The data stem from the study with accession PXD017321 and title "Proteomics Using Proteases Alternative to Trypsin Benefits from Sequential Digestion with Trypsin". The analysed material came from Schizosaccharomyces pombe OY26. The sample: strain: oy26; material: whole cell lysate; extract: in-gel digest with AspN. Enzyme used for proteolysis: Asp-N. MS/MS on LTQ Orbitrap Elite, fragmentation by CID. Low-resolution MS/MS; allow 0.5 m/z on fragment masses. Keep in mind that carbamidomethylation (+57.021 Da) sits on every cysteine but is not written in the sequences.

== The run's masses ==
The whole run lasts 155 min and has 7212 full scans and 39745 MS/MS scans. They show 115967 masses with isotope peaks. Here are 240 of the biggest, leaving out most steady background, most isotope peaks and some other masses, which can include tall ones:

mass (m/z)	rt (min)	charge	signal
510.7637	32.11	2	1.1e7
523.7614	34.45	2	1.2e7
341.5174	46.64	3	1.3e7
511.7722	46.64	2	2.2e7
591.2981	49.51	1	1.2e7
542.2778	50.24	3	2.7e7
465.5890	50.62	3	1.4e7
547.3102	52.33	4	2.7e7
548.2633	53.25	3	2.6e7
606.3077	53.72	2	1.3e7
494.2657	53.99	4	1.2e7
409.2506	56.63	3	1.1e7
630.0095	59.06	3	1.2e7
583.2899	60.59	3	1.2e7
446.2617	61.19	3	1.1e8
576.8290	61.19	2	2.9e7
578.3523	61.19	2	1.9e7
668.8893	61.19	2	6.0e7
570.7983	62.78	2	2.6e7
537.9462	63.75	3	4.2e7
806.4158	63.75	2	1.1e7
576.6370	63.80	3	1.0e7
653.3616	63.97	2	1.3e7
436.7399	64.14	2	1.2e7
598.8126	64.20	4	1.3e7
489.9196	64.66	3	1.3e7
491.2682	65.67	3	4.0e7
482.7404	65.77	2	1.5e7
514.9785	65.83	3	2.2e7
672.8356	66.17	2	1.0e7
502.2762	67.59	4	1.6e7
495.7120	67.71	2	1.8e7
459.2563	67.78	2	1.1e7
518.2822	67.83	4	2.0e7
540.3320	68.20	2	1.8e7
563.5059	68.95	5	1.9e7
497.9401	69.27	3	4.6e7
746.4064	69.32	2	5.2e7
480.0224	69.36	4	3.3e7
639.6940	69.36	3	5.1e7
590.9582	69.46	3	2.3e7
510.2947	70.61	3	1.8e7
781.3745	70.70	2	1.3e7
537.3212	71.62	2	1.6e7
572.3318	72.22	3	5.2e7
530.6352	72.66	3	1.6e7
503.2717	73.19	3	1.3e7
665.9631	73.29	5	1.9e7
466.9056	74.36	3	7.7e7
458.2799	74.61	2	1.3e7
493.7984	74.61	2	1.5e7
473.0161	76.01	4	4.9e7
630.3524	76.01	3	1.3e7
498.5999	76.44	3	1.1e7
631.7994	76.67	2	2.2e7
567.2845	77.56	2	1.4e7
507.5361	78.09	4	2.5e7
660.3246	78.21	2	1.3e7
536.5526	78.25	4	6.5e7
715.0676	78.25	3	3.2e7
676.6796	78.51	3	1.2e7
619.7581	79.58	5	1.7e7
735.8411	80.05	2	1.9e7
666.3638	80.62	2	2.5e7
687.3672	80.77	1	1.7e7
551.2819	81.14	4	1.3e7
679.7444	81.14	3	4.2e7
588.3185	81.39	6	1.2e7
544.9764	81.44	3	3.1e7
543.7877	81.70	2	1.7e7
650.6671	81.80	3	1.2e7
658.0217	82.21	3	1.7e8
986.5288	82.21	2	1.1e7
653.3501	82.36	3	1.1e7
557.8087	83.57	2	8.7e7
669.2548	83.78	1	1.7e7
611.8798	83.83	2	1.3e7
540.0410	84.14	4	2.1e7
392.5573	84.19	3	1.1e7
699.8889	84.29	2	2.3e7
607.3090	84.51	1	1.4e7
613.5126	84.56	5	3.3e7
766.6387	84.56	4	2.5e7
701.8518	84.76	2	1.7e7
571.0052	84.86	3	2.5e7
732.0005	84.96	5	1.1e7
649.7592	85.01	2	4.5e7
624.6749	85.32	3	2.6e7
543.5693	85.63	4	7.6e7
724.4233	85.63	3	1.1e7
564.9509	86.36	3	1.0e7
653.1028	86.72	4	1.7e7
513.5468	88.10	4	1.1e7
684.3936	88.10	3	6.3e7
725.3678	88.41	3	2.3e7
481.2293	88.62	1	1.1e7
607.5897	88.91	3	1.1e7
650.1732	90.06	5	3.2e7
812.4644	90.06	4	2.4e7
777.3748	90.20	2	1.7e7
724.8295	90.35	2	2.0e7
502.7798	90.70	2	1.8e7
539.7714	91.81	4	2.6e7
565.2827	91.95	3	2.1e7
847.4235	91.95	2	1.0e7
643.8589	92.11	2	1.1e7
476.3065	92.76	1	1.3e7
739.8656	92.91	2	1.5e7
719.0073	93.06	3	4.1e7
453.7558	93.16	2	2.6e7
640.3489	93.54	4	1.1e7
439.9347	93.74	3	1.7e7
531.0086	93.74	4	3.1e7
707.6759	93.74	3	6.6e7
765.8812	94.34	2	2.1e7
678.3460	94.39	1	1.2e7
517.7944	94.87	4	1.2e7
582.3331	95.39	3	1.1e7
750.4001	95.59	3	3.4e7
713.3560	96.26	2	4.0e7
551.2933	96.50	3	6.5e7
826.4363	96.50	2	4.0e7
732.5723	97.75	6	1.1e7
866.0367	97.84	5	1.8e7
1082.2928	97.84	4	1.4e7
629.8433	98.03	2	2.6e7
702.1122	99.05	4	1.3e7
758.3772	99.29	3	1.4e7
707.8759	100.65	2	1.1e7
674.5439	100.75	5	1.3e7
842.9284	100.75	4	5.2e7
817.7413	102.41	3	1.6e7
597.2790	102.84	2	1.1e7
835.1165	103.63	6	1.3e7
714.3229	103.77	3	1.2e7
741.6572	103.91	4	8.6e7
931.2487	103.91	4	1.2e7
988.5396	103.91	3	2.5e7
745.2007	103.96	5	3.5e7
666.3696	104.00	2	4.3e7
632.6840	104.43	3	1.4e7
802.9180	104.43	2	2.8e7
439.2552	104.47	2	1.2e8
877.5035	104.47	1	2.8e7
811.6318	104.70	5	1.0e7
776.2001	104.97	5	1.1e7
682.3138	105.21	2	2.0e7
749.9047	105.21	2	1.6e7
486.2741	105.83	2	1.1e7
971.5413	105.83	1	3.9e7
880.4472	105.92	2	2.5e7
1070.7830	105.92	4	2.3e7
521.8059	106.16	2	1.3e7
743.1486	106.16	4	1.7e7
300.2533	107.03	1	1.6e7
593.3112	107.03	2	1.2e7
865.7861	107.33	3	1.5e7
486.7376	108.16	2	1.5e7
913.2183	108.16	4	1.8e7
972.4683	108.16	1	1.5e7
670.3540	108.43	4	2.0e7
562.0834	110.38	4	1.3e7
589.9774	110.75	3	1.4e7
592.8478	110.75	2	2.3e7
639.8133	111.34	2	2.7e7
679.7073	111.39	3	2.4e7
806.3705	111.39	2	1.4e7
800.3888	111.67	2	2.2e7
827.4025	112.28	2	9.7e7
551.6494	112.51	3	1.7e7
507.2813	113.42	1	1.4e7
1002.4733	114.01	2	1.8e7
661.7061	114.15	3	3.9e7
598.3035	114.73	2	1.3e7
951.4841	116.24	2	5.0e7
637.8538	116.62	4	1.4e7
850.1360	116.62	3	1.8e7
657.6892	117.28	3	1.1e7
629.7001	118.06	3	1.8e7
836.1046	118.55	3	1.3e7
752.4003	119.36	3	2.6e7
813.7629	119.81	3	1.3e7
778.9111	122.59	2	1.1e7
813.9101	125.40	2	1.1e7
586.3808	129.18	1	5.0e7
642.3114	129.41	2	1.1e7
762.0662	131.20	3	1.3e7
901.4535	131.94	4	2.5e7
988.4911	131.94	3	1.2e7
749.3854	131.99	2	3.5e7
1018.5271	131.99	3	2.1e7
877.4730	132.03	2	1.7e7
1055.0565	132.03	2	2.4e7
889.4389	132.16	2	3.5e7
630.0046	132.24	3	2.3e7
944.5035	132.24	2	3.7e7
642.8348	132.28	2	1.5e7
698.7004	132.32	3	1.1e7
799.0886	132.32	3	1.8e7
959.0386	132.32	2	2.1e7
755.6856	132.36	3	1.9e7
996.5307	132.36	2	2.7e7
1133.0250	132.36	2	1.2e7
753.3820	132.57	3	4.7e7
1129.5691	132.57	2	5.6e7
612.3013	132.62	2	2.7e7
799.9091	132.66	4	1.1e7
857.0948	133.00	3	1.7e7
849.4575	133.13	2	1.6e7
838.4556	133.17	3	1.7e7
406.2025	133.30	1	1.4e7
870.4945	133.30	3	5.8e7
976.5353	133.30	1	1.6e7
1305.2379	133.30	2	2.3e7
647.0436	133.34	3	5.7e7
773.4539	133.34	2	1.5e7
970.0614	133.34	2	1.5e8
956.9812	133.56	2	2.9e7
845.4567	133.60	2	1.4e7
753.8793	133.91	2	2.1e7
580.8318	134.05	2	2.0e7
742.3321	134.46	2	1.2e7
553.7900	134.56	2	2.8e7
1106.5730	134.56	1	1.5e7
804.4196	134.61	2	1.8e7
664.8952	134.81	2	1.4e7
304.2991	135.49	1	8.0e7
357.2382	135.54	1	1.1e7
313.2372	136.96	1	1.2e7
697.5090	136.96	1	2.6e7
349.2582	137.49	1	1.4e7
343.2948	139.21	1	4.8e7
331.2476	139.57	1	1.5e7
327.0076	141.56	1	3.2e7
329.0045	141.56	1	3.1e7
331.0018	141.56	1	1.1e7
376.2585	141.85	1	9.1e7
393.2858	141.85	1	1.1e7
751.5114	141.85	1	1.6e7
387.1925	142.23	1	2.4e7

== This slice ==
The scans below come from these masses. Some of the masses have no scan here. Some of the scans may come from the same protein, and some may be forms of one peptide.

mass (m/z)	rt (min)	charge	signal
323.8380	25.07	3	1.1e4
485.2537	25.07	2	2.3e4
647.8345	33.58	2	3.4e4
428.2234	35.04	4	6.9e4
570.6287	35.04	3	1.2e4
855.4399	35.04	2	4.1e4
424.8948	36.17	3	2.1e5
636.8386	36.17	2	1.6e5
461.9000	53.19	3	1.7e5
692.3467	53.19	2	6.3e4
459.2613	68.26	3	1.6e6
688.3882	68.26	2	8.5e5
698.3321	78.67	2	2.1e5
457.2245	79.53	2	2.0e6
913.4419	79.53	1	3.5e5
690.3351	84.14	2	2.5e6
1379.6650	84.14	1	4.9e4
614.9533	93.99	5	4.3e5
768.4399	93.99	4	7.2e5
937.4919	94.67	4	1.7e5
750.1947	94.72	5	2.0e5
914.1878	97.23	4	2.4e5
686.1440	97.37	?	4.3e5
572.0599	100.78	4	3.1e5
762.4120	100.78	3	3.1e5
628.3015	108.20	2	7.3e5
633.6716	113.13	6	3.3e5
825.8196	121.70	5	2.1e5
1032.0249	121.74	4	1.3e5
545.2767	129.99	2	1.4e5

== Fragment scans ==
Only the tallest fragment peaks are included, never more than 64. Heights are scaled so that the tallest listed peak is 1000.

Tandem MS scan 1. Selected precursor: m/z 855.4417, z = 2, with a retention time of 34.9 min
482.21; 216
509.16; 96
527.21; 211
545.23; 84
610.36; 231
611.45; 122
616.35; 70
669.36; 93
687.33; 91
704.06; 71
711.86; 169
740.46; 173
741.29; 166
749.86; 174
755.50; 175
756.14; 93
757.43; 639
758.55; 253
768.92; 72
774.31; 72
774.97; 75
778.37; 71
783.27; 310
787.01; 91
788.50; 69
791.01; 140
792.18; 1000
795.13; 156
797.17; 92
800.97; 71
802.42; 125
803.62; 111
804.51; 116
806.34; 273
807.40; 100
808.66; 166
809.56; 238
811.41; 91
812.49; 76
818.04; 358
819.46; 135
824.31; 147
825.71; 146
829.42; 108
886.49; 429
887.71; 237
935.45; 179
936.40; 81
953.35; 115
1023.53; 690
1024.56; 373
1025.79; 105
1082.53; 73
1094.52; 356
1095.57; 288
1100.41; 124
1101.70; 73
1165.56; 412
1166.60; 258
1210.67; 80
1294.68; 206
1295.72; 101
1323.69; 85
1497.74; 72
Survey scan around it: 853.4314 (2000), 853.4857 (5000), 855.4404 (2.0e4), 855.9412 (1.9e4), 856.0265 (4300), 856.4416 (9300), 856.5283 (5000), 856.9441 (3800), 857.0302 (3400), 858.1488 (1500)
What each peak is: y(4) = 482.21 | y(5) = 610.36 | y(6) = 757.43 | y(7) = 886.49 | y(8) = 1023.53 | y(9) = 1094.52 | y(10) = 1165.56 | y(11) = 1294.68 | y(12)^2 = 711.86 | y(13)^2 = 755.50 | y(14)^2 = 791.01 | b(5) = 545.23 | b(6) = 616.35 | b(7) = 687.33 | b(8) = 824.31 | b(9) = 953.35 | b(10) = 1100.41 | b(13) = 1497.74 | b(14)^2 = 818.04 | b(5)-18 = 527.21 | b(7)-18 = 669.36 | b(8)-18 = 806.34 | b(9)-18 = 935.45 | b(10)-18 = 1082.53 | b(11)-18 = 1210.67 | b(12)-18 = 1323.69 | y(6)-17 or b(13)-18^2 = 740.46 | y(5)+i = 611.45 | y(6)+i = 758.55 | b(8)-18+i = 807.40 | y(8)+i = 1024.56 | y(9)+i = 1095.57 | y(10)+i = 1166.60 | y(11)+i = 1295.72
Possible peptides:
1) EASKEAAHEFKLRHG	0.99
From: Fatty acid synthase subunit alpha (fas2, Q10289)

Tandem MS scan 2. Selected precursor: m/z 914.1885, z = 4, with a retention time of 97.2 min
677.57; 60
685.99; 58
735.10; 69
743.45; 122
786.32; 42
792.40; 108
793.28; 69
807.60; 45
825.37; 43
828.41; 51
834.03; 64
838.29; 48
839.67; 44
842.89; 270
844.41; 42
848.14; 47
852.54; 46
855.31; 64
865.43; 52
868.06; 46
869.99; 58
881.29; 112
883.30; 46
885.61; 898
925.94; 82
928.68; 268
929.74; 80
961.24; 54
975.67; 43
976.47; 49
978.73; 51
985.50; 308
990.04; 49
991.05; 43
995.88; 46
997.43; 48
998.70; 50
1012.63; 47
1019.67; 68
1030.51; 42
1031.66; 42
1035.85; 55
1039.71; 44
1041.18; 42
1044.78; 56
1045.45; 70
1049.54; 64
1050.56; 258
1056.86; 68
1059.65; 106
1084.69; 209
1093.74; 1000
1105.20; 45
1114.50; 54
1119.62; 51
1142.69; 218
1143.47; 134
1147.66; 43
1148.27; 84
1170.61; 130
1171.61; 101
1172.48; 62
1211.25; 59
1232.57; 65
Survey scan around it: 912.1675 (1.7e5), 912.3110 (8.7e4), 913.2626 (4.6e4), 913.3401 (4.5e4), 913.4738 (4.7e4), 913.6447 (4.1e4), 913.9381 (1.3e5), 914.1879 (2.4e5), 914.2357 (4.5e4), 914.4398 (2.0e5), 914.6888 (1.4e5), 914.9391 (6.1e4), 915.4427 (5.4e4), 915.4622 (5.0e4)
What each peak is: y(11) = 1170.61 | y(16)^2 = 792.40 | y(23)^2 = 1142.69 | y(29)^3 = 1050.56 | b(6) = 828.41 | b(8) = 1119.62 | b(20)-18^2 = 1148.27 | y(17)^2 or b(13)^2 = 842.89 | y(11)+i = 1171.61
Possible peptides:
1) DPYECYKYIHVSELGNTVGSGIGGMSALRGMYK selected as M+1	0.98
From: Fatty acid synthase subunit alpha (fas2, Q10289)

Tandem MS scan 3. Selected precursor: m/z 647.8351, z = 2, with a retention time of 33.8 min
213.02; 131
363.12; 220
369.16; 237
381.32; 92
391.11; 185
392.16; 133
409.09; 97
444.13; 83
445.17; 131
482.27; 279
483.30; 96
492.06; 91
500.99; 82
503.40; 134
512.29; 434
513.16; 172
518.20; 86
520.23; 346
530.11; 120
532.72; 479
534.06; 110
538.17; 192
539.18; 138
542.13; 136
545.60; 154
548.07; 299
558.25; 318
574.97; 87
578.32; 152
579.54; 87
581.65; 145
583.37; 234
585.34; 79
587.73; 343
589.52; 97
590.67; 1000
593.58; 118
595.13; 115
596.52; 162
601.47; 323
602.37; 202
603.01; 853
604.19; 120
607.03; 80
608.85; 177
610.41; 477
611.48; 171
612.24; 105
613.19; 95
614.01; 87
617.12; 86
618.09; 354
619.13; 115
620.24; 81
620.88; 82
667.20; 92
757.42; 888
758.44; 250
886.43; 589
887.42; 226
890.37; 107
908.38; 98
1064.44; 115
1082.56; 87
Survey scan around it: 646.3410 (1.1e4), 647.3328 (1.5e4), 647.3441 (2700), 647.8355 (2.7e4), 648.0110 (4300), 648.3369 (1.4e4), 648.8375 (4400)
Compared with scan 1, this peptide measures about 415.21 Da lighter. The peaks in common include scan 1's y(4), y(5), y(6) and y(7). Moved by the same mass, divided by the ion's charge: scan 1's b(8) to 409.09 (b(4) here), b(9) to 538.17 (b(5) here), b(13) to 1082.56 (b(9) here), y(14)^2 to 583.37 (y(10)^2 here).
What each peak is: y(2) = 213.02 | y(3) = 369.16 | y(4) = 482.27 | y(5) = 610.41 | y(6) = 757.42 | y(7) = 886.43 | y(8)^2 = 512.29 | y(10)^2 = 583.37 | b(4) = 409.09 | b(5) = 538.17 | b(9) = 1082.56 | b(4)-18 = 391.11 | b(5)-18 = 520.23 | b(6)-18 = 667.20 | b(8)-18 = 908.38 | b(9)-18 = 1064.44 | y(4)+i = 483.30 | y(5)+i = 611.48 | y(6)+i = 758.44 | y(7)+i = 887.42
Possible peptides:
1) EAAHEFKLRHG	0.99
From: Fatty acid synthase subunit alpha (fas2, Q10289)

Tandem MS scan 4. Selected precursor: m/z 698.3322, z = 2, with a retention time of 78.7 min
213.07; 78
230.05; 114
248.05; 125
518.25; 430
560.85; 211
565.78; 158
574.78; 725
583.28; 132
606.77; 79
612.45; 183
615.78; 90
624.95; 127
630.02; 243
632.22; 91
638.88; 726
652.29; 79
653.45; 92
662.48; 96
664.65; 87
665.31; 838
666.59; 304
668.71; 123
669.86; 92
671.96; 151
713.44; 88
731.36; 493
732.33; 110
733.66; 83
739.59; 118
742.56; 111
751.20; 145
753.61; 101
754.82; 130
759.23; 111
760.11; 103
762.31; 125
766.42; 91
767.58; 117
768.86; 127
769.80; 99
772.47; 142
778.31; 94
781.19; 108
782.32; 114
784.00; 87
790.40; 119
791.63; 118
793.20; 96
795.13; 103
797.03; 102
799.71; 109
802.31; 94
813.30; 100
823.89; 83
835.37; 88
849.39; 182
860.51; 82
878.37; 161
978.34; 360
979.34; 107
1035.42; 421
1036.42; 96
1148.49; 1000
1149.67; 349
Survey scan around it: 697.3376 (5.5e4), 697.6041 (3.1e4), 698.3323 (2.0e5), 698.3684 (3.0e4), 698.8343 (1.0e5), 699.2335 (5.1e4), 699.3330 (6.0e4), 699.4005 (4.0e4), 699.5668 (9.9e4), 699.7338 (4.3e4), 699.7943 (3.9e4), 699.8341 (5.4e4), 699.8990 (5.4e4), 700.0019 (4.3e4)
What each peak is: y(2) = 248.05 | y(7) = 731.36 | y(8) = 878.37 | b(4) = 518.25 | b(5) = 665.31 | b(6) = 762.31 | b(7) = 849.39 | b(8) = 978.34 | b(9) = 1035.42 | b(10) = 1148.49 | b(10)^2 = 574.78 | b(11)^2 = 638.88 | y(2)-18 = 230.05 | y(7)+i = 732.33 | b(8)+i = 979.34 | b(9)+i = 1036.42 | b(10)+i = 1149.67
Possible peptides:
1) DRVM(+15.99)FPSEGIQT	0.99
From: Fatty acid synthase subunit alpha (fas2, Q10289)

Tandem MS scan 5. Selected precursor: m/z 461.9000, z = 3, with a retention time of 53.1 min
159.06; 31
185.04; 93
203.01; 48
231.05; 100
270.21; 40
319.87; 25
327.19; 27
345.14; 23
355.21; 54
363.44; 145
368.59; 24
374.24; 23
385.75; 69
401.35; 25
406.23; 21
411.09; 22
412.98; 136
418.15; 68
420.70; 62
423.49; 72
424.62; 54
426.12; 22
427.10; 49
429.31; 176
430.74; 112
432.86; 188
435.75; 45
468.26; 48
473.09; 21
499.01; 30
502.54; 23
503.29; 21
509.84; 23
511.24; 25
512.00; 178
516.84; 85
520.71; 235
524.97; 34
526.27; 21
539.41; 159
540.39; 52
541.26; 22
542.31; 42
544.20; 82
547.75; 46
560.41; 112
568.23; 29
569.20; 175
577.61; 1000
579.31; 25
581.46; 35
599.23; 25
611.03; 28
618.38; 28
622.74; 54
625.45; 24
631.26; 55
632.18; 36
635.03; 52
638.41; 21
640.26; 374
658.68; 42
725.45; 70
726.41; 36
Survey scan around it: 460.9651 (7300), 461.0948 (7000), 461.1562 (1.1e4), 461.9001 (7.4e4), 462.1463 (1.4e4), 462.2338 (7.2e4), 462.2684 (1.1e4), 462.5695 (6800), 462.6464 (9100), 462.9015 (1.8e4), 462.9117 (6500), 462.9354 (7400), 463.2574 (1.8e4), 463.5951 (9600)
What each peak is: y(3) = 355.21 | y(4) = 468.26 | y(5) = 539.41 | y(6) = 638.41 | y(7) = 725.45 | y(7)^2 = 363.44 | y(8)^2 = 412.98 | y(10)^2 = 520.71 | y(11)^2 = 577.61 | b(2) = 231.05 | b(3) = 345.14 | b(4) = 473.09 | y(5)+i = 540.39 | y(7)+i = 726.41
Possible peptides:
1) DDNQSVSVALAHK	0.99
From: Fatty acid synthase subunit alpha (fas2, Q10289)

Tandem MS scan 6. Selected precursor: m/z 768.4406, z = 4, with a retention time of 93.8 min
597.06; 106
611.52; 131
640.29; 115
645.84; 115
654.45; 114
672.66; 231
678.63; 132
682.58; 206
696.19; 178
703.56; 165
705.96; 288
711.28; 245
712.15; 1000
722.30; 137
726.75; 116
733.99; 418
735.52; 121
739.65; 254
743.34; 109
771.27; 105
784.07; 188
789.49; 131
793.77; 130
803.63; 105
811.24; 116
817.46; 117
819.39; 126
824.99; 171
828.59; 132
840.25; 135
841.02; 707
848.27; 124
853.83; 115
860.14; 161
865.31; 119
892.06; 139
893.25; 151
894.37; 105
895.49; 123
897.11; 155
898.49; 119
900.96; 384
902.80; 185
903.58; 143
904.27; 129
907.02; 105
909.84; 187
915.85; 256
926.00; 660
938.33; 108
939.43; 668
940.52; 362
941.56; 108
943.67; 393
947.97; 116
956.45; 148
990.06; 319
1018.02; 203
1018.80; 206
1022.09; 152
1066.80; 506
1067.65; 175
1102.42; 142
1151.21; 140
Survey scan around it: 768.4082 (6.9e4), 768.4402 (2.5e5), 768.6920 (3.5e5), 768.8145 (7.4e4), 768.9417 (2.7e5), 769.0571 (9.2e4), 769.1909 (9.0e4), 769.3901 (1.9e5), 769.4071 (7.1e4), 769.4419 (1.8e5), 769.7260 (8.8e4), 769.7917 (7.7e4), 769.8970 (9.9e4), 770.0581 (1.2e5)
What each peak is: y(15)^2 = 784.07 | y(17)^2 = 897.11 | y(18)^2 = 926.00 | y(19)^2 = 990.06 | y(20)^2 = 1018.02 | b(7) = 771.27 | b(16)^2 = 803.63 | y(9) or b(9) = 939.43 | y(21)^2 or b(21)^2 = 1066.80 | y(22)^2 or b(22)^2 = 1102.42
Possible peptides:
1) DKQGRSVPAPGQGILTGAREIATKTPLPIV	0.99
From: Fatty acid synthase subunit alpha (fas2, Q10289)

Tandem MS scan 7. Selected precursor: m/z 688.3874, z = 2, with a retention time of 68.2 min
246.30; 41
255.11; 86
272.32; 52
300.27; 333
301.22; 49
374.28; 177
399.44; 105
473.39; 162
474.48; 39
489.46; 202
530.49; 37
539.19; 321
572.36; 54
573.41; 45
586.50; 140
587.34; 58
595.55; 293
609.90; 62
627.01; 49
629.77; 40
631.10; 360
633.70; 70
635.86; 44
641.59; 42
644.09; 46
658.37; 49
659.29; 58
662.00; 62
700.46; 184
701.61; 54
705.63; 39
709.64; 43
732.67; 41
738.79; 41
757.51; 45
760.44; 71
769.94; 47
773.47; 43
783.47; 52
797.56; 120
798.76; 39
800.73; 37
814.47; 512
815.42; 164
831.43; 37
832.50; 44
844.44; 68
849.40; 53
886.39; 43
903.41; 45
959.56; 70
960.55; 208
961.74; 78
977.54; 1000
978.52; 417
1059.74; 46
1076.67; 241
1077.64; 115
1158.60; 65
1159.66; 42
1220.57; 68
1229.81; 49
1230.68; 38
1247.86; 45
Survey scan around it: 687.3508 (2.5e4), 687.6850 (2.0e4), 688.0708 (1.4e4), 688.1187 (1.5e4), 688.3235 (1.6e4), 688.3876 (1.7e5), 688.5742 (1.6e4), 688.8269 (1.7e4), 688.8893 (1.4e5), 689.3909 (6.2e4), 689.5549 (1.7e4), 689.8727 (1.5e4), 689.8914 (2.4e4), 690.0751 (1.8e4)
What each peak is: y(3) = 374.28 | y(4) = 473.39 | y(5) = 586.50 | y(6) = 700.46 | y(7) = 814.47 | y(8) = 977.54 | y(8)^2 = 489.46 | y(9) = 1076.67 | y(9)^2 = 539.19 | y(10)^2 = 595.55 | y(11)^2 = 631.10 | b(3) = 300.27 | b(4) = 399.44 | b(8) = 903.41 | b(10) = 1158.60 | b(11) = 1229.81 | y(7)-17 = 797.56 | y(8)-18 = 959.56 | y(8)-17 = 960.55 | y(9)-17 = 1059.74 | b(6)-18 = 658.37 | b(6)-17 = 659.29 | b(7)-17 = 773.47 | b(8)-17 = 886.39 | a(3) = 272.32 | y(4)+i = 474.48 | y(5)+i = 587.34 | y(6)+i = 701.61 | y(7)+i = 815.42 | y(8)-17+i = 961.74 | y(8)+i = 978.52 | y(9)+i = 1077.64 | b(10)+i = 1159.66 | b(11)+i = 1230.68
Possible peptides:
1) DALVYNNLVRAK	0.99
From: Fatty acid synthase subunit alpha (fas2, Q10289)

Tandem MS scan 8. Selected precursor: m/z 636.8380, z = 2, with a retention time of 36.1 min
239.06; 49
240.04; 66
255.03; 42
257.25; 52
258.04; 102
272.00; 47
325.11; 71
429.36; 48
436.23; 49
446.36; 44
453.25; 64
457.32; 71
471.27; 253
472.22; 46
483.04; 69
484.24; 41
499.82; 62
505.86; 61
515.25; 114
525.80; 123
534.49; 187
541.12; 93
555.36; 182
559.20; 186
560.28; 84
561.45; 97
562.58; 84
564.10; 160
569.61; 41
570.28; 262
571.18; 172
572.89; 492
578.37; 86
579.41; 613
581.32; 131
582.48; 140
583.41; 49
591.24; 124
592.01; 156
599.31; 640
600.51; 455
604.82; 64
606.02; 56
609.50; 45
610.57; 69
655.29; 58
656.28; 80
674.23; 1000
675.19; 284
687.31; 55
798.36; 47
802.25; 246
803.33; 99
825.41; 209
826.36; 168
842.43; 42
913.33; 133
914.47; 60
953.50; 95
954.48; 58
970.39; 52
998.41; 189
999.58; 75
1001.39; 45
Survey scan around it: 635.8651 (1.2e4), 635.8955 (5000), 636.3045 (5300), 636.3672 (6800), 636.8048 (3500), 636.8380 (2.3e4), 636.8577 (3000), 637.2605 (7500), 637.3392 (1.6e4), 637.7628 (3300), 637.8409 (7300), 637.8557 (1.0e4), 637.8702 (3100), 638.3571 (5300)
What each peak is: y(4) = 471.27 | y(5) = 599.31 | y(8) = 1001.39 | y(9)^2 = 579.41 | b(2) = 272.00 | b(4) = 559.20 | b(5) = 674.23 | b(6) = 802.25 | b(8) = 998.41 | y(2)-17 = 258.04 | y(4)-18 = 453.25 | y(5)-18 = 581.32 | y(7)-17 = 798.36 | y(9)-18^2 = 570.28 | b(2)-17 = 255.03 | b(4)-18 = 541.12 | b(5)-18 = 656.28 | y(4)+i = 472.22 | b(4)+i = 560.28 | b(5)+i = 675.19 | b(6)+i = 803.33 | b(8)+i = 999.58
Possible peptides:
1) DRWTDKPVQK	0.99
From: Fatty acid synthase subunit alpha (fas2, Q10289)

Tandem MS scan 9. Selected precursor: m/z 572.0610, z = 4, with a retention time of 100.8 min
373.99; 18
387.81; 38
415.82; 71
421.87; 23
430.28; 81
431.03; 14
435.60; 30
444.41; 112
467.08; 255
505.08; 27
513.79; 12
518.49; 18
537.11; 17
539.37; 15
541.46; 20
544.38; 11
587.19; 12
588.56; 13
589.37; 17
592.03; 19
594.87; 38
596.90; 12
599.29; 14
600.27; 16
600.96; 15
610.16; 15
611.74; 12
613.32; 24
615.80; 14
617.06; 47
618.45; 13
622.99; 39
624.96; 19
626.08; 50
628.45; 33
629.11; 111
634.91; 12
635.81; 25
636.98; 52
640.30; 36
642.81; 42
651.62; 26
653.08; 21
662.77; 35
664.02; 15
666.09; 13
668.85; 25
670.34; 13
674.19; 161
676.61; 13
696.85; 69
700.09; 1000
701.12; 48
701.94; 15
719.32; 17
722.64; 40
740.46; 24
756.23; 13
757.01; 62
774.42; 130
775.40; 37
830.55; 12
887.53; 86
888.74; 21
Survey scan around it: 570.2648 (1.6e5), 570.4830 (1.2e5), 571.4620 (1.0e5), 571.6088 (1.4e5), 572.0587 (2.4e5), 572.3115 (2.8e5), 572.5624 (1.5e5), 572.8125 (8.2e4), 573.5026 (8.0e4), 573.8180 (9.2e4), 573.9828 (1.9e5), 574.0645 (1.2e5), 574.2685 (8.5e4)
What each peak is: y(10)^2 = 594.87 | y(12)^2 = 700.09 | y(12)^3 = 467.08 | b(7) = 774.42 | b(8) = 887.53 | b(8)^2 = 444.41 | b(7)+i = 775.40
Possible peptides:
1) DRFVAGQIPLGWDPKRYGIP	0.90
From: Fatty acid synthase subunit alpha (fas2, Q10289)

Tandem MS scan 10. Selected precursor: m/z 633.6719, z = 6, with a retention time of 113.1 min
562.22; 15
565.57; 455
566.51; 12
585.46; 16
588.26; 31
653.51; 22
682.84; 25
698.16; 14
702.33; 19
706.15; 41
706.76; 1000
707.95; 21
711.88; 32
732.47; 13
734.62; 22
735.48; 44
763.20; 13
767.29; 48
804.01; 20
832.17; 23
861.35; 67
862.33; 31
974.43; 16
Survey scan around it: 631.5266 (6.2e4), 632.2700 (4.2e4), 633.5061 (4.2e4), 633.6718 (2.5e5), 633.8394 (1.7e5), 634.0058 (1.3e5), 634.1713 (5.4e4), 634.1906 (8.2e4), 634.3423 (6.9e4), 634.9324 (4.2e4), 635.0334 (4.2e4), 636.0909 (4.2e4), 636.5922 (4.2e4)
What each peak is: b(7) = 861.35 | b(7)+i = 862.33
Possible peptides:
1) DQVEIFEIPDSTEWSVRFKRGTSMLIPKALRF selected as M+1	0.60
2) none of these	0.40
From: Fatty acid synthase subunit alpha (fas2, Q10289), if the peptide is right

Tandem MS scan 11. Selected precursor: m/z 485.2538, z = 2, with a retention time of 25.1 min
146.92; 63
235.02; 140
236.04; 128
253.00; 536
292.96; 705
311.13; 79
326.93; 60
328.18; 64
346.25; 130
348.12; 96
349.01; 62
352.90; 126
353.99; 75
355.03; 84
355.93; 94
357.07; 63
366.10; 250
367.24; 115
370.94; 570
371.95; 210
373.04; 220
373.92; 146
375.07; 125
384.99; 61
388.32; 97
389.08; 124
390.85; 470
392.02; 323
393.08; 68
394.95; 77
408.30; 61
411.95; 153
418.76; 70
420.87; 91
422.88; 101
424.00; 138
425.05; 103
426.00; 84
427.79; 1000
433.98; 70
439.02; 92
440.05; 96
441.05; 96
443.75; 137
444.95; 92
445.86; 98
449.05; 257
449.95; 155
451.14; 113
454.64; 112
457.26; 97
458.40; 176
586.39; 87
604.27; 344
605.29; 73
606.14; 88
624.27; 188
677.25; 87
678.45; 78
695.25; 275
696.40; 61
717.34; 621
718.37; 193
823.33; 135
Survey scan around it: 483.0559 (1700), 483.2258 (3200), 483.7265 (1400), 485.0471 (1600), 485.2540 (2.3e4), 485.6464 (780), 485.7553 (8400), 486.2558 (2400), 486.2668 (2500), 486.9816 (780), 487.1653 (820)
What each peak is: y(1) = 146.92 | y(3) = 346.25 | y(5) = 604.27 | y(6) = 717.34 | y(7)^2 = 427.79 | b(2) = 253.00 | b(3) = 366.10 | b(5) = 624.27 | b(6) = 695.25 | b(7) = 823.33 | y(3)-18 = 328.18 | y(4)-18 = 457.26 | y(7)-18^2 = 418.76 | b(2)-18 = 235.02 | b(3)-18 = 348.12 | b(5)-18 = 606.14 | b(6)-18 = 677.25 | y(5)+i = 605.29 | b(6)+i = 696.40 | y(6)+i = 718.37
Possible peptides:
1) DHLEEAKK	0.99
From: Serine/threonine-protein kinase ppk14 (ppk14, Q09831)

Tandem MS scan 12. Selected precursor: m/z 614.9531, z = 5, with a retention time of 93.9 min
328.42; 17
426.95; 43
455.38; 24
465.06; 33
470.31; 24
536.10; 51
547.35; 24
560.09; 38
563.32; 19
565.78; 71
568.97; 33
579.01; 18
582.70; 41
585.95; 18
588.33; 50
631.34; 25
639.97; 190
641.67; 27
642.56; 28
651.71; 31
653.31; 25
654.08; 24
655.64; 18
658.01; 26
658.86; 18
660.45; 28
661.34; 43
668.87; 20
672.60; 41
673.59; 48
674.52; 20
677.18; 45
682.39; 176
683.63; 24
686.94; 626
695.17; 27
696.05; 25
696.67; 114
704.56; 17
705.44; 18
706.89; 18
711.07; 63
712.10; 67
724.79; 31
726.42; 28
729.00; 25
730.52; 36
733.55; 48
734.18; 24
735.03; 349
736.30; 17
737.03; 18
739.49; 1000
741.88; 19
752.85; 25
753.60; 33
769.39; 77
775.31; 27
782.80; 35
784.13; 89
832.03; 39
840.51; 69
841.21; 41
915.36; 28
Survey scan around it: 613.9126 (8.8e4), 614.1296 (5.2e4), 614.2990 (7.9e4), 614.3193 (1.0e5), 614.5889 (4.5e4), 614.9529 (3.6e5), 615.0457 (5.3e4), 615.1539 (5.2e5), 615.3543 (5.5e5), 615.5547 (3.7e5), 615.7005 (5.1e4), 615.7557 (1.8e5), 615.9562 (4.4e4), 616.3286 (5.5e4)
What each peak is: y(15)^2 = 784.13 | b(13)^2 = 639.97 | b(14)^2 = 696.67 | b(22)^3 or y(22)^3 = 735.03
Possible peptides:
1) DKQGRSVPAPGQGILTGAREIATKTPLPIV	0.90
From: Fatty acid synthase subunit alpha (fas2, Q10289)

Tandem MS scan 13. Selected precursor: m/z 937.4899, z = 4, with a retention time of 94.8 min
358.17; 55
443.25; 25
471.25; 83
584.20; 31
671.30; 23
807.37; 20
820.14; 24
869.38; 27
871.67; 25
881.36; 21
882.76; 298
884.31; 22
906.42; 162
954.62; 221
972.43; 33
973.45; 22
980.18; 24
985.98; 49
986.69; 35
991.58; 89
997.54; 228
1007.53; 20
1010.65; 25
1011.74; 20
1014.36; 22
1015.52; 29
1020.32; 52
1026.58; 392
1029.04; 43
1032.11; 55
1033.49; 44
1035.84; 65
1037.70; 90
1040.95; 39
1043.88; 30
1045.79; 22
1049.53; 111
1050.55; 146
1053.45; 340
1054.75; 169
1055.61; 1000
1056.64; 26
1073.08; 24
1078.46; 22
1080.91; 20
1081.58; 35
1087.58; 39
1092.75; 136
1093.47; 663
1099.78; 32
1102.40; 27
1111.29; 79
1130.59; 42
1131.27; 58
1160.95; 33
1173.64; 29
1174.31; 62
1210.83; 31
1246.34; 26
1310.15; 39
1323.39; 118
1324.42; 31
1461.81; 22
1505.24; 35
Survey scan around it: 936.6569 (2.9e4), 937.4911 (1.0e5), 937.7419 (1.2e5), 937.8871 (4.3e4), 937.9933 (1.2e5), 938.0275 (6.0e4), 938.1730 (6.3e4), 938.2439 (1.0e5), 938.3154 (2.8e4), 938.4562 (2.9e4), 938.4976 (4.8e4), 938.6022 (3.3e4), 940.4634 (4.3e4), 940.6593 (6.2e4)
What each peak is: y(4) = 443.25 | y(11) = 1099.78 | y(21)^2 = 985.98 | y(22)^2 = 1054.75 | y(23)^2 = 1111.29 | y(27)^2 = 1323.39 | y(27)^3 = 882.76 | y(28)^3 = 906.42 | y(30)^3 = 954.62 | y(31)^3 = 997.54 | y(32)^3 = 1026.58 | y(33)^3 = 1055.61 | b(3) = 358.17 | b(4) = 471.25 | b(5) = 584.20 | b(6) = 671.30 | b(21)^2 = 1053.45 | y(11)-18 = 1081.58 | b(8)-18 = 869.38 | y(31)-18^3 or y(31)-17^3 = 991.58
Possible peptides:
1) DIEIISSESGAPEVVLHGEAAKAATTAGVKSVSVSISH	0.99
From: Fatty acid synthase subunit alpha (fas2, Q10289)

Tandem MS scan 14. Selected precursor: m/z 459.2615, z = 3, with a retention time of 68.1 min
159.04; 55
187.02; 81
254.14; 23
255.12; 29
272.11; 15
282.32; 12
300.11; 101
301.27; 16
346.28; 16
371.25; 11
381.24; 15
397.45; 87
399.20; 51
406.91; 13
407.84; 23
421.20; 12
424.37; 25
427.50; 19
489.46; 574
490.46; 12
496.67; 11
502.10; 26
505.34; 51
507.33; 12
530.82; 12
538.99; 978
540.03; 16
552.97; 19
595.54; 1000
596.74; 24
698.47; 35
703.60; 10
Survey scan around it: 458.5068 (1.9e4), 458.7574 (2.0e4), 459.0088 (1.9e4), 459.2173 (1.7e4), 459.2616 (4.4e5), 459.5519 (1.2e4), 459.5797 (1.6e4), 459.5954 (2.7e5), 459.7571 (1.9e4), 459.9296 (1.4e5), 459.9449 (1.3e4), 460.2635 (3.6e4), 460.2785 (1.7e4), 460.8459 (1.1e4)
Same neutral mass as scan 7, in a different charge state and at about the same time. The peaks in common include scan 7's b(3), b(4), y(8)^2, y(9)^2 and y(10)^2.
What each peak is: y(7)^2 = 407.84 | y(8)^2 = 489.46 | y(9)^2 = 538.99 | y(10)^2 = 595.54 | y(10)^3 = 397.45 | b(2) = 187.02 | b(3) = 300.11 | b(4) = 399.20 | b(9)^2 = 502.10 | a(2) = 159.04
Possible peptides:
1) DALVYNNLVRAK	0.90
From: Fatty acid synthase subunit alpha (fas2, Q10289)

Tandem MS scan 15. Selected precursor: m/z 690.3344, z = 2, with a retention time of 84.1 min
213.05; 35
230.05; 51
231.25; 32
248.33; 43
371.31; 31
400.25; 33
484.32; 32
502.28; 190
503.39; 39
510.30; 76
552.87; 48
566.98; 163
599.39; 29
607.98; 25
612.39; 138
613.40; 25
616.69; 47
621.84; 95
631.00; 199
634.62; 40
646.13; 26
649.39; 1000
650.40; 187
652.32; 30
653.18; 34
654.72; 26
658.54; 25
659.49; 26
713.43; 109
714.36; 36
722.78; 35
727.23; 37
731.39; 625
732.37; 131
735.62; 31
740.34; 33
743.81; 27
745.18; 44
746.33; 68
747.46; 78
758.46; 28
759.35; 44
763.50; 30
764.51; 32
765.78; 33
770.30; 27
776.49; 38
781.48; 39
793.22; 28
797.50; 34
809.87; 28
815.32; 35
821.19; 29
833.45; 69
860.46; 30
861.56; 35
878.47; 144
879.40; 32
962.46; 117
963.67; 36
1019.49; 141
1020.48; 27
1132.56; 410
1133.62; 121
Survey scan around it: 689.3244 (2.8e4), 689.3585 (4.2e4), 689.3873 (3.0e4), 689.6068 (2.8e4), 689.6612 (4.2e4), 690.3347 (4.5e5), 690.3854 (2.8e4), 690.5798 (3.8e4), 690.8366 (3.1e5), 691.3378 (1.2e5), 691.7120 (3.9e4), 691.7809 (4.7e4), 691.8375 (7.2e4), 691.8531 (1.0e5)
Relative to scan 4, this peptide measures about 16.00 Da lighter. The peaks in common include scan 4's y(7) and y(8). Shifted by that mass: that scan's b(4) to 502.28, b(5) to 649.39, b(6) to 746.33, b(7) to 833.45, b(8) to 962.46.
What each peak is: y(7) = 731.39 | y(8) = 878.47 | b(3) = 371.31 | b(4) = 502.28 | b(5) = 649.39 | b(6) = 746.33 | b(7) = 833.45 | b(8) = 962.46 | b(9) = 1019.49 | b(10) = 1132.56 | b(10)^2 = 566.98 | b(11)^2 = 631.00 | y(2)-18 = 230.05 | y(4)-18 = 400.25 | y(7)-18 = 713.43 | y(8)-18 = 860.46 | b(4)-18 = 484.32 | b(7)-18 = 815.32 | b(11)-18^2 = 621.84 | b(4)+i = 503.39 | b(5)+i = 650.40 | y(7)+i = 732.37 | y(8)+i = 879.40 | b(9)+i = 1020.48 | b(10)+i = 1133.62
Possible peptides:
1) DRVMFPSEGIQT	0.99
From: Fatty acid synthase subunit alpha (fas2, Q10289)

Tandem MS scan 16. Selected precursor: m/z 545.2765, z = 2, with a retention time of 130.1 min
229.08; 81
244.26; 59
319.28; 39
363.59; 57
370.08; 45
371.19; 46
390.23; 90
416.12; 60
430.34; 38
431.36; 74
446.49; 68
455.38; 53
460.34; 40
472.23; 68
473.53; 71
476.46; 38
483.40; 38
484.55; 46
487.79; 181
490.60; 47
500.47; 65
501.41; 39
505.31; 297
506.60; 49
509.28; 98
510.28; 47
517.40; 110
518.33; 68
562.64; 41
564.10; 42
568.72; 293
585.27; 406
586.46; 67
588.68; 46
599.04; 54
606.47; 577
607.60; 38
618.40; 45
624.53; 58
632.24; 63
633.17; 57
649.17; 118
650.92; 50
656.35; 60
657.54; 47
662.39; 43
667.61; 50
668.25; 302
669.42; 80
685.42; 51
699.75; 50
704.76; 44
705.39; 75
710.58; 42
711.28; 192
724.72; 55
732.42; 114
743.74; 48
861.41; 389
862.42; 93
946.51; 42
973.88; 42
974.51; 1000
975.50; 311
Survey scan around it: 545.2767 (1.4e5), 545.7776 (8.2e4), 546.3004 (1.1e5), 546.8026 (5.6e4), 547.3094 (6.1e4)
What each peak is: y(2) = 229.08 | y(4) = 505.31 | y(5) = 618.40 | y(8) = 974.51 | b(4) = 472.23 | b(5) = 585.27 | b(6) = 732.42 | b(7) = 861.41 | a(8) = 946.51 | b(5)+i = 586.46 | b(7)+i = 862.42 | y(8)+i = 975.50
Possible peptides:
1) DQVEIFEIP	0.95
From: Fatty acid synthase subunit alpha (fas2, Q10289)

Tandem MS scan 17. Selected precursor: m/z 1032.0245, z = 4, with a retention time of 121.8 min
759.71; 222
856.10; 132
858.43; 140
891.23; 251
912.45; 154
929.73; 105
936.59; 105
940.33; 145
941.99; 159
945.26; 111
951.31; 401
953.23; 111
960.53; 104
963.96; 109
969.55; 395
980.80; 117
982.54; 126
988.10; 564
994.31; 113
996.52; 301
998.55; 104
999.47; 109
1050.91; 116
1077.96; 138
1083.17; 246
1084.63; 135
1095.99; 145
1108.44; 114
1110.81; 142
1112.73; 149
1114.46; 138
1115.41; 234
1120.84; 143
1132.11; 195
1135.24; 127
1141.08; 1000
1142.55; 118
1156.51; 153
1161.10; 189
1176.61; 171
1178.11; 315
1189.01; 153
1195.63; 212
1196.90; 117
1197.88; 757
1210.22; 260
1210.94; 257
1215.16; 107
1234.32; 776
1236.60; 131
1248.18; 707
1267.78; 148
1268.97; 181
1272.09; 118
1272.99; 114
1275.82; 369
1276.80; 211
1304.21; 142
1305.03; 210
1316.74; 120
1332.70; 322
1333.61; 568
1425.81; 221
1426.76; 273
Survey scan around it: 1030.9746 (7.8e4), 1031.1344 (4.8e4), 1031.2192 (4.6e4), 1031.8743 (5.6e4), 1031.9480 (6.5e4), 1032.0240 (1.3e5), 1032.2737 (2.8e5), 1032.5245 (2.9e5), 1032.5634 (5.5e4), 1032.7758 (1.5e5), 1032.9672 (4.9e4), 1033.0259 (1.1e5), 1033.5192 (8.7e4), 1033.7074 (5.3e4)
What each peak is: y(20)^2 = 1083.17 | y(24)^2 = 1304.21 | y(25)^2 = 1332.70 | y(26)^2 = 1425.81 | b(12) = 1176.61 | b(13) = 1275.82 | b(13)+i = 1276.80
Possible peptides:
1) DPTIAPIRGALAVWGLTIDDLGVASFHGTSTKANEKNEC	0.90
From: Fatty acid synthase subunit alpha (fas2, Q10289)

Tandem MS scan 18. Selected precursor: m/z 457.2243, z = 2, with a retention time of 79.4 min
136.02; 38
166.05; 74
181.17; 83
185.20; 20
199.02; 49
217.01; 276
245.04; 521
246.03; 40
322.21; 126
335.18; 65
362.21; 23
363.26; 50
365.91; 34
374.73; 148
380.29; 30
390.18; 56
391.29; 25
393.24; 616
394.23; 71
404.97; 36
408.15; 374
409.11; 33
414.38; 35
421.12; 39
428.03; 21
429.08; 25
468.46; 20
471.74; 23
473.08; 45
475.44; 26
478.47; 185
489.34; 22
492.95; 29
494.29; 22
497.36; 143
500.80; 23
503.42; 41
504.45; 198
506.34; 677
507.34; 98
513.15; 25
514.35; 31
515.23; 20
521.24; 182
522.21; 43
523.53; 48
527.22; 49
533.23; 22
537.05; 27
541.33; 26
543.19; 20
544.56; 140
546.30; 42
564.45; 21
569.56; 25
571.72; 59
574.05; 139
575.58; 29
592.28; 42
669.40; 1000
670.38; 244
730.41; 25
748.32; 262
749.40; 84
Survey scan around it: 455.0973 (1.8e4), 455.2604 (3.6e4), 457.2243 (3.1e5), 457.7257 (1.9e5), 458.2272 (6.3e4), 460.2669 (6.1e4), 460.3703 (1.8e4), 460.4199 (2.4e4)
What each peak is: y(1) = 166.05 | y(2) = 322.21 | y(3) = 393.24 | y(4) = 506.34 | y(5) = 669.40 | b(2) = 245.04 | b(3) = 408.15 | b(4) = 521.24 | b(5) = 592.28 | b(6) = 748.32 | b(6)^2 = 374.73 | y(4)-17 = 489.34 | b(3)-18 = 390.18 | b(6)-18 = 730.41 | a(2) = 217.01 | imm Y = 136.02 | y(3)+i = 394.23 | b(3)+i = 409.11 | y(4)+i = 507.34 | b(4)+i = 522.21 | y(5)+i = 670.38 | b(6)+i = 749.40
Possible peptides:
1) DEYLARF	0.99
From: Fatty acid synthase subunit alpha (fas2, Q10289)

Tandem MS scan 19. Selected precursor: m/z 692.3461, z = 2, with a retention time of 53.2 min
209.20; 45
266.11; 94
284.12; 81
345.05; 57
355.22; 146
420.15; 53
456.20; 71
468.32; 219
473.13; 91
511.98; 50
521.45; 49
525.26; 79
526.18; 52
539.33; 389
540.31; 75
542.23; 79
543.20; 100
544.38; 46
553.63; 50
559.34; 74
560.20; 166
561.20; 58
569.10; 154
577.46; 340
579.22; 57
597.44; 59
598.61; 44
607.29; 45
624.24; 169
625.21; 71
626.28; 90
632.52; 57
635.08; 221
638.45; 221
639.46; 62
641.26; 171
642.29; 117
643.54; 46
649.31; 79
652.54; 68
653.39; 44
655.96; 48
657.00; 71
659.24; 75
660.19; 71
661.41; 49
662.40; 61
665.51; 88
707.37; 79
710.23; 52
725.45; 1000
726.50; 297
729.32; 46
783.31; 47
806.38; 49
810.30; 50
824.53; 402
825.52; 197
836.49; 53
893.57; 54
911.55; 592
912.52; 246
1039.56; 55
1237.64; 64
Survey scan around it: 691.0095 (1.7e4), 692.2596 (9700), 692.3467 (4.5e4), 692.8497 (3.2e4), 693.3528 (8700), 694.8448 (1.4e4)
The same neutral mass as scan 5, at another charge and at about the same time. Shared peaks include that scan's b(3), b(4), y(3), y(4), y(5), y(6), y(7) and y(11)^2.
What each peak is: y(2) = 284.12 | y(3) = 355.22 | y(4) = 468.32 | y(5) = 539.33 | y(6) = 638.45 | y(7) = 725.45 | y(8) = 824.53 | y(9) = 911.55 | y(10) = 1039.56 | y(11)^2 = 577.46 | y(12)^2 = 635.08 | b(3) = 345.05 | b(4) = 473.13 | b(5) = 560.20 | b(6) = 659.24 | b(12) = 1237.64 | y(2)-18 = 266.11 | y(7)-18 = 707.37 | y(9)-18 = 893.57 | b(5)-18 = 542.23 | b(5)-17 = 543.20 | b(6)-18 = 641.26 | b(7)-17 = 729.32 | y(5)+i = 540.31 | b(5)-17+i = 544.38 | b(5)+i = 561.20 | y(6)+i = 639.46 | y(7)+i = 726.50 | y(8)+i = 825.52 | y(9)+i = 912.52
Possible peptides:
1) DDNQSVSVALAHK	0.99
From: Fatty acid synthase subunit alpha (fas2, Q10289)

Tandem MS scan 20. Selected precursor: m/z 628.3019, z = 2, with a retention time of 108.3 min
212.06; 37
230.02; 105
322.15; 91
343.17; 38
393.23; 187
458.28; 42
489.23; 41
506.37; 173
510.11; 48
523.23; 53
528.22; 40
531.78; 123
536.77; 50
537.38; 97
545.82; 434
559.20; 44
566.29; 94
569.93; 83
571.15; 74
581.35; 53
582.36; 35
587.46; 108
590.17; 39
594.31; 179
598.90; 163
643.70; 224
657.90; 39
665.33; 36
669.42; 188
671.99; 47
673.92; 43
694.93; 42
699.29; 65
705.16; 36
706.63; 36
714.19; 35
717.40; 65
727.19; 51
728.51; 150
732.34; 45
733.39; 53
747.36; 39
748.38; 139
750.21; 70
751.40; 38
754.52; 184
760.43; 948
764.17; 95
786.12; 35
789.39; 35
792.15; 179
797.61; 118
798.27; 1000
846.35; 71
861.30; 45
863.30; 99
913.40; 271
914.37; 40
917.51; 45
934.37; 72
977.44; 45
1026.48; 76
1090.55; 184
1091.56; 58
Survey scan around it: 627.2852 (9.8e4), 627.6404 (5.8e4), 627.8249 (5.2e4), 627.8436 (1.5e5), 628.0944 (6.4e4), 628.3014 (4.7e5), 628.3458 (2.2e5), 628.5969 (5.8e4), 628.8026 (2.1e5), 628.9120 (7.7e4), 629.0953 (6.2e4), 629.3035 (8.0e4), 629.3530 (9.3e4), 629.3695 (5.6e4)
Against scan 18, the neutral mass is about 342.16 Da heavier. The peaks in common include scan 18's y(2), y(3), y(4) and y(5). Moved by the same mass: scan 18's b(2) to 587.46 (b(5) here), b(3) to 750.21 (b(6) here), b(4) to 863.30 (b(7) here), b(5) to 934.37 (b(8) here), b(6) to 1090.55 (b(9) here).
What each peak is: y(2) = 322.15 | y(3) = 393.23 | y(4) = 506.37 | y(5) = 669.42 | y(6) = 798.27 | y(7) = 913.40 | y(8) = 1026.48 | b(2) = 230.02 | b(3) = 343.17 | b(4) = 458.28 | b(5) = 587.46 | b(6) = 750.21 | b(7) = 863.30 | b(8) = 934.37 | b(9) = 1090.55 | b(9)^2 = 545.82 | y(4)-17 = 489.23 | b(2)-18 = 212.06 | b(6)-18 = 732.34 | b(6)-17 = 733.39 | b(7)-17 = 846.35 | b(8)-17 = 917.51 | a(5) = 559.20 | b(6)+i = 751.40 | y(7)+i = 914.37 | b(9)+i = 1091.56
Possible peptides:
1) DNIDEYLARF	0.99
From: Fatty acid synthase subunit alpha (fas2, Q10289)

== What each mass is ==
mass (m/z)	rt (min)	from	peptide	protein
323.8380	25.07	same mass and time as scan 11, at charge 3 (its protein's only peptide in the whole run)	DHLEEAKK	ppk14 (rests on one peptide)
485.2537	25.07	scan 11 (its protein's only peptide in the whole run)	DHLEEAKK	ppk14 (rests on one peptide)
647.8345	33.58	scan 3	EAAHEFKLRHG	fas2
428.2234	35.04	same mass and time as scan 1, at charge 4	EASKEAAHEFKLRHG	fas2
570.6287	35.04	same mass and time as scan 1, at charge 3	EASKEAAHEFKLRHG	fas2
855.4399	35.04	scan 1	EASKEAAHEFKLRHG	fas2
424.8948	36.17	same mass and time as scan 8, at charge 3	DRWTDKPVQK	fas2
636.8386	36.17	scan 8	DRWTDKPVQK	fas2
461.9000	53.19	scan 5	DDNQSVSVALAHK	fas2
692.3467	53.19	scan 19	DDNQSVSVALAHK	fas2
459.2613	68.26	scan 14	DALVYNNLVRAK	fas2
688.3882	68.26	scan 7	DALVYNNLVRAK	fas2
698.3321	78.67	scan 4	DRVM(+15.99)FPSEGIQT	fas2
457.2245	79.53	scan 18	DEYLARF	fas2
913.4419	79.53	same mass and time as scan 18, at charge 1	DEYLARF	fas2
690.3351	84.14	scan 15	DRVMFPSEGIQT	fas2
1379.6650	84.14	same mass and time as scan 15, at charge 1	DRVMFPSEGIQT	fas2
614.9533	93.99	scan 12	DKQGRSVPAPGQGILTGAREIATKTPLPIV	fas2
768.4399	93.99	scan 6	DKQGRSVPAPGQGILTGAREIATKTPLPIV	fas2
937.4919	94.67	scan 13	DIEIISSESGAPEVVLHGEAAKAATTAGVKSVSVSISH	fas2
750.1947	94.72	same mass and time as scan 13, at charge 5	DIEIISSESGAPEVVLHGEAAKAATTAGVKSVSVSISH	fas2
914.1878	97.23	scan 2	DPYECYKYIHVSELGNTVGSGIGGMSALRGMYK selected as M+1	fas2
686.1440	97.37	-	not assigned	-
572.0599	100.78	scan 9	DRFVAGQIPLGWDPKRYGIP	fas2
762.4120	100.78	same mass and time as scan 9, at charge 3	DRFVAGQIPLGWDPKRYGIP	fas2
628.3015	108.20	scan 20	DNIDEYLARF	fas2
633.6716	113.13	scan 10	DQVEIFEIPDSTEWSVRFKRGTSMLIPKALRF selected as M+1 (uncertain)	fas2, if the peptide is right
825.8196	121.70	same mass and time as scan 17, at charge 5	DPTIAPIRGALAVWGLTIDDLGVASFHGTSTKANEKNEC	fas2
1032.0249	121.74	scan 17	DPTIAPIRGALAVWGLTIDDLGVASFHGTSTKANEKNEC	fas2
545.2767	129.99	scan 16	DQVEIFEIP	fas2

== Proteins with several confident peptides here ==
- Scans 1, 2, 3, 4, 5, 6, 7, 8, 9, 12, 13, 14, 15, 16, 17, 18, 19 and 20: 14 peptides of Fatty acid synthase subunit alpha (fas2, Q10289). These scans cover residues 1092-1115, 1139-1158, 1187-1229, 1369-1398, 1475-1513, 1571-1592, 1649-1660 and 1792-1842 of its 1842 residues. Scan 10 may belong here too.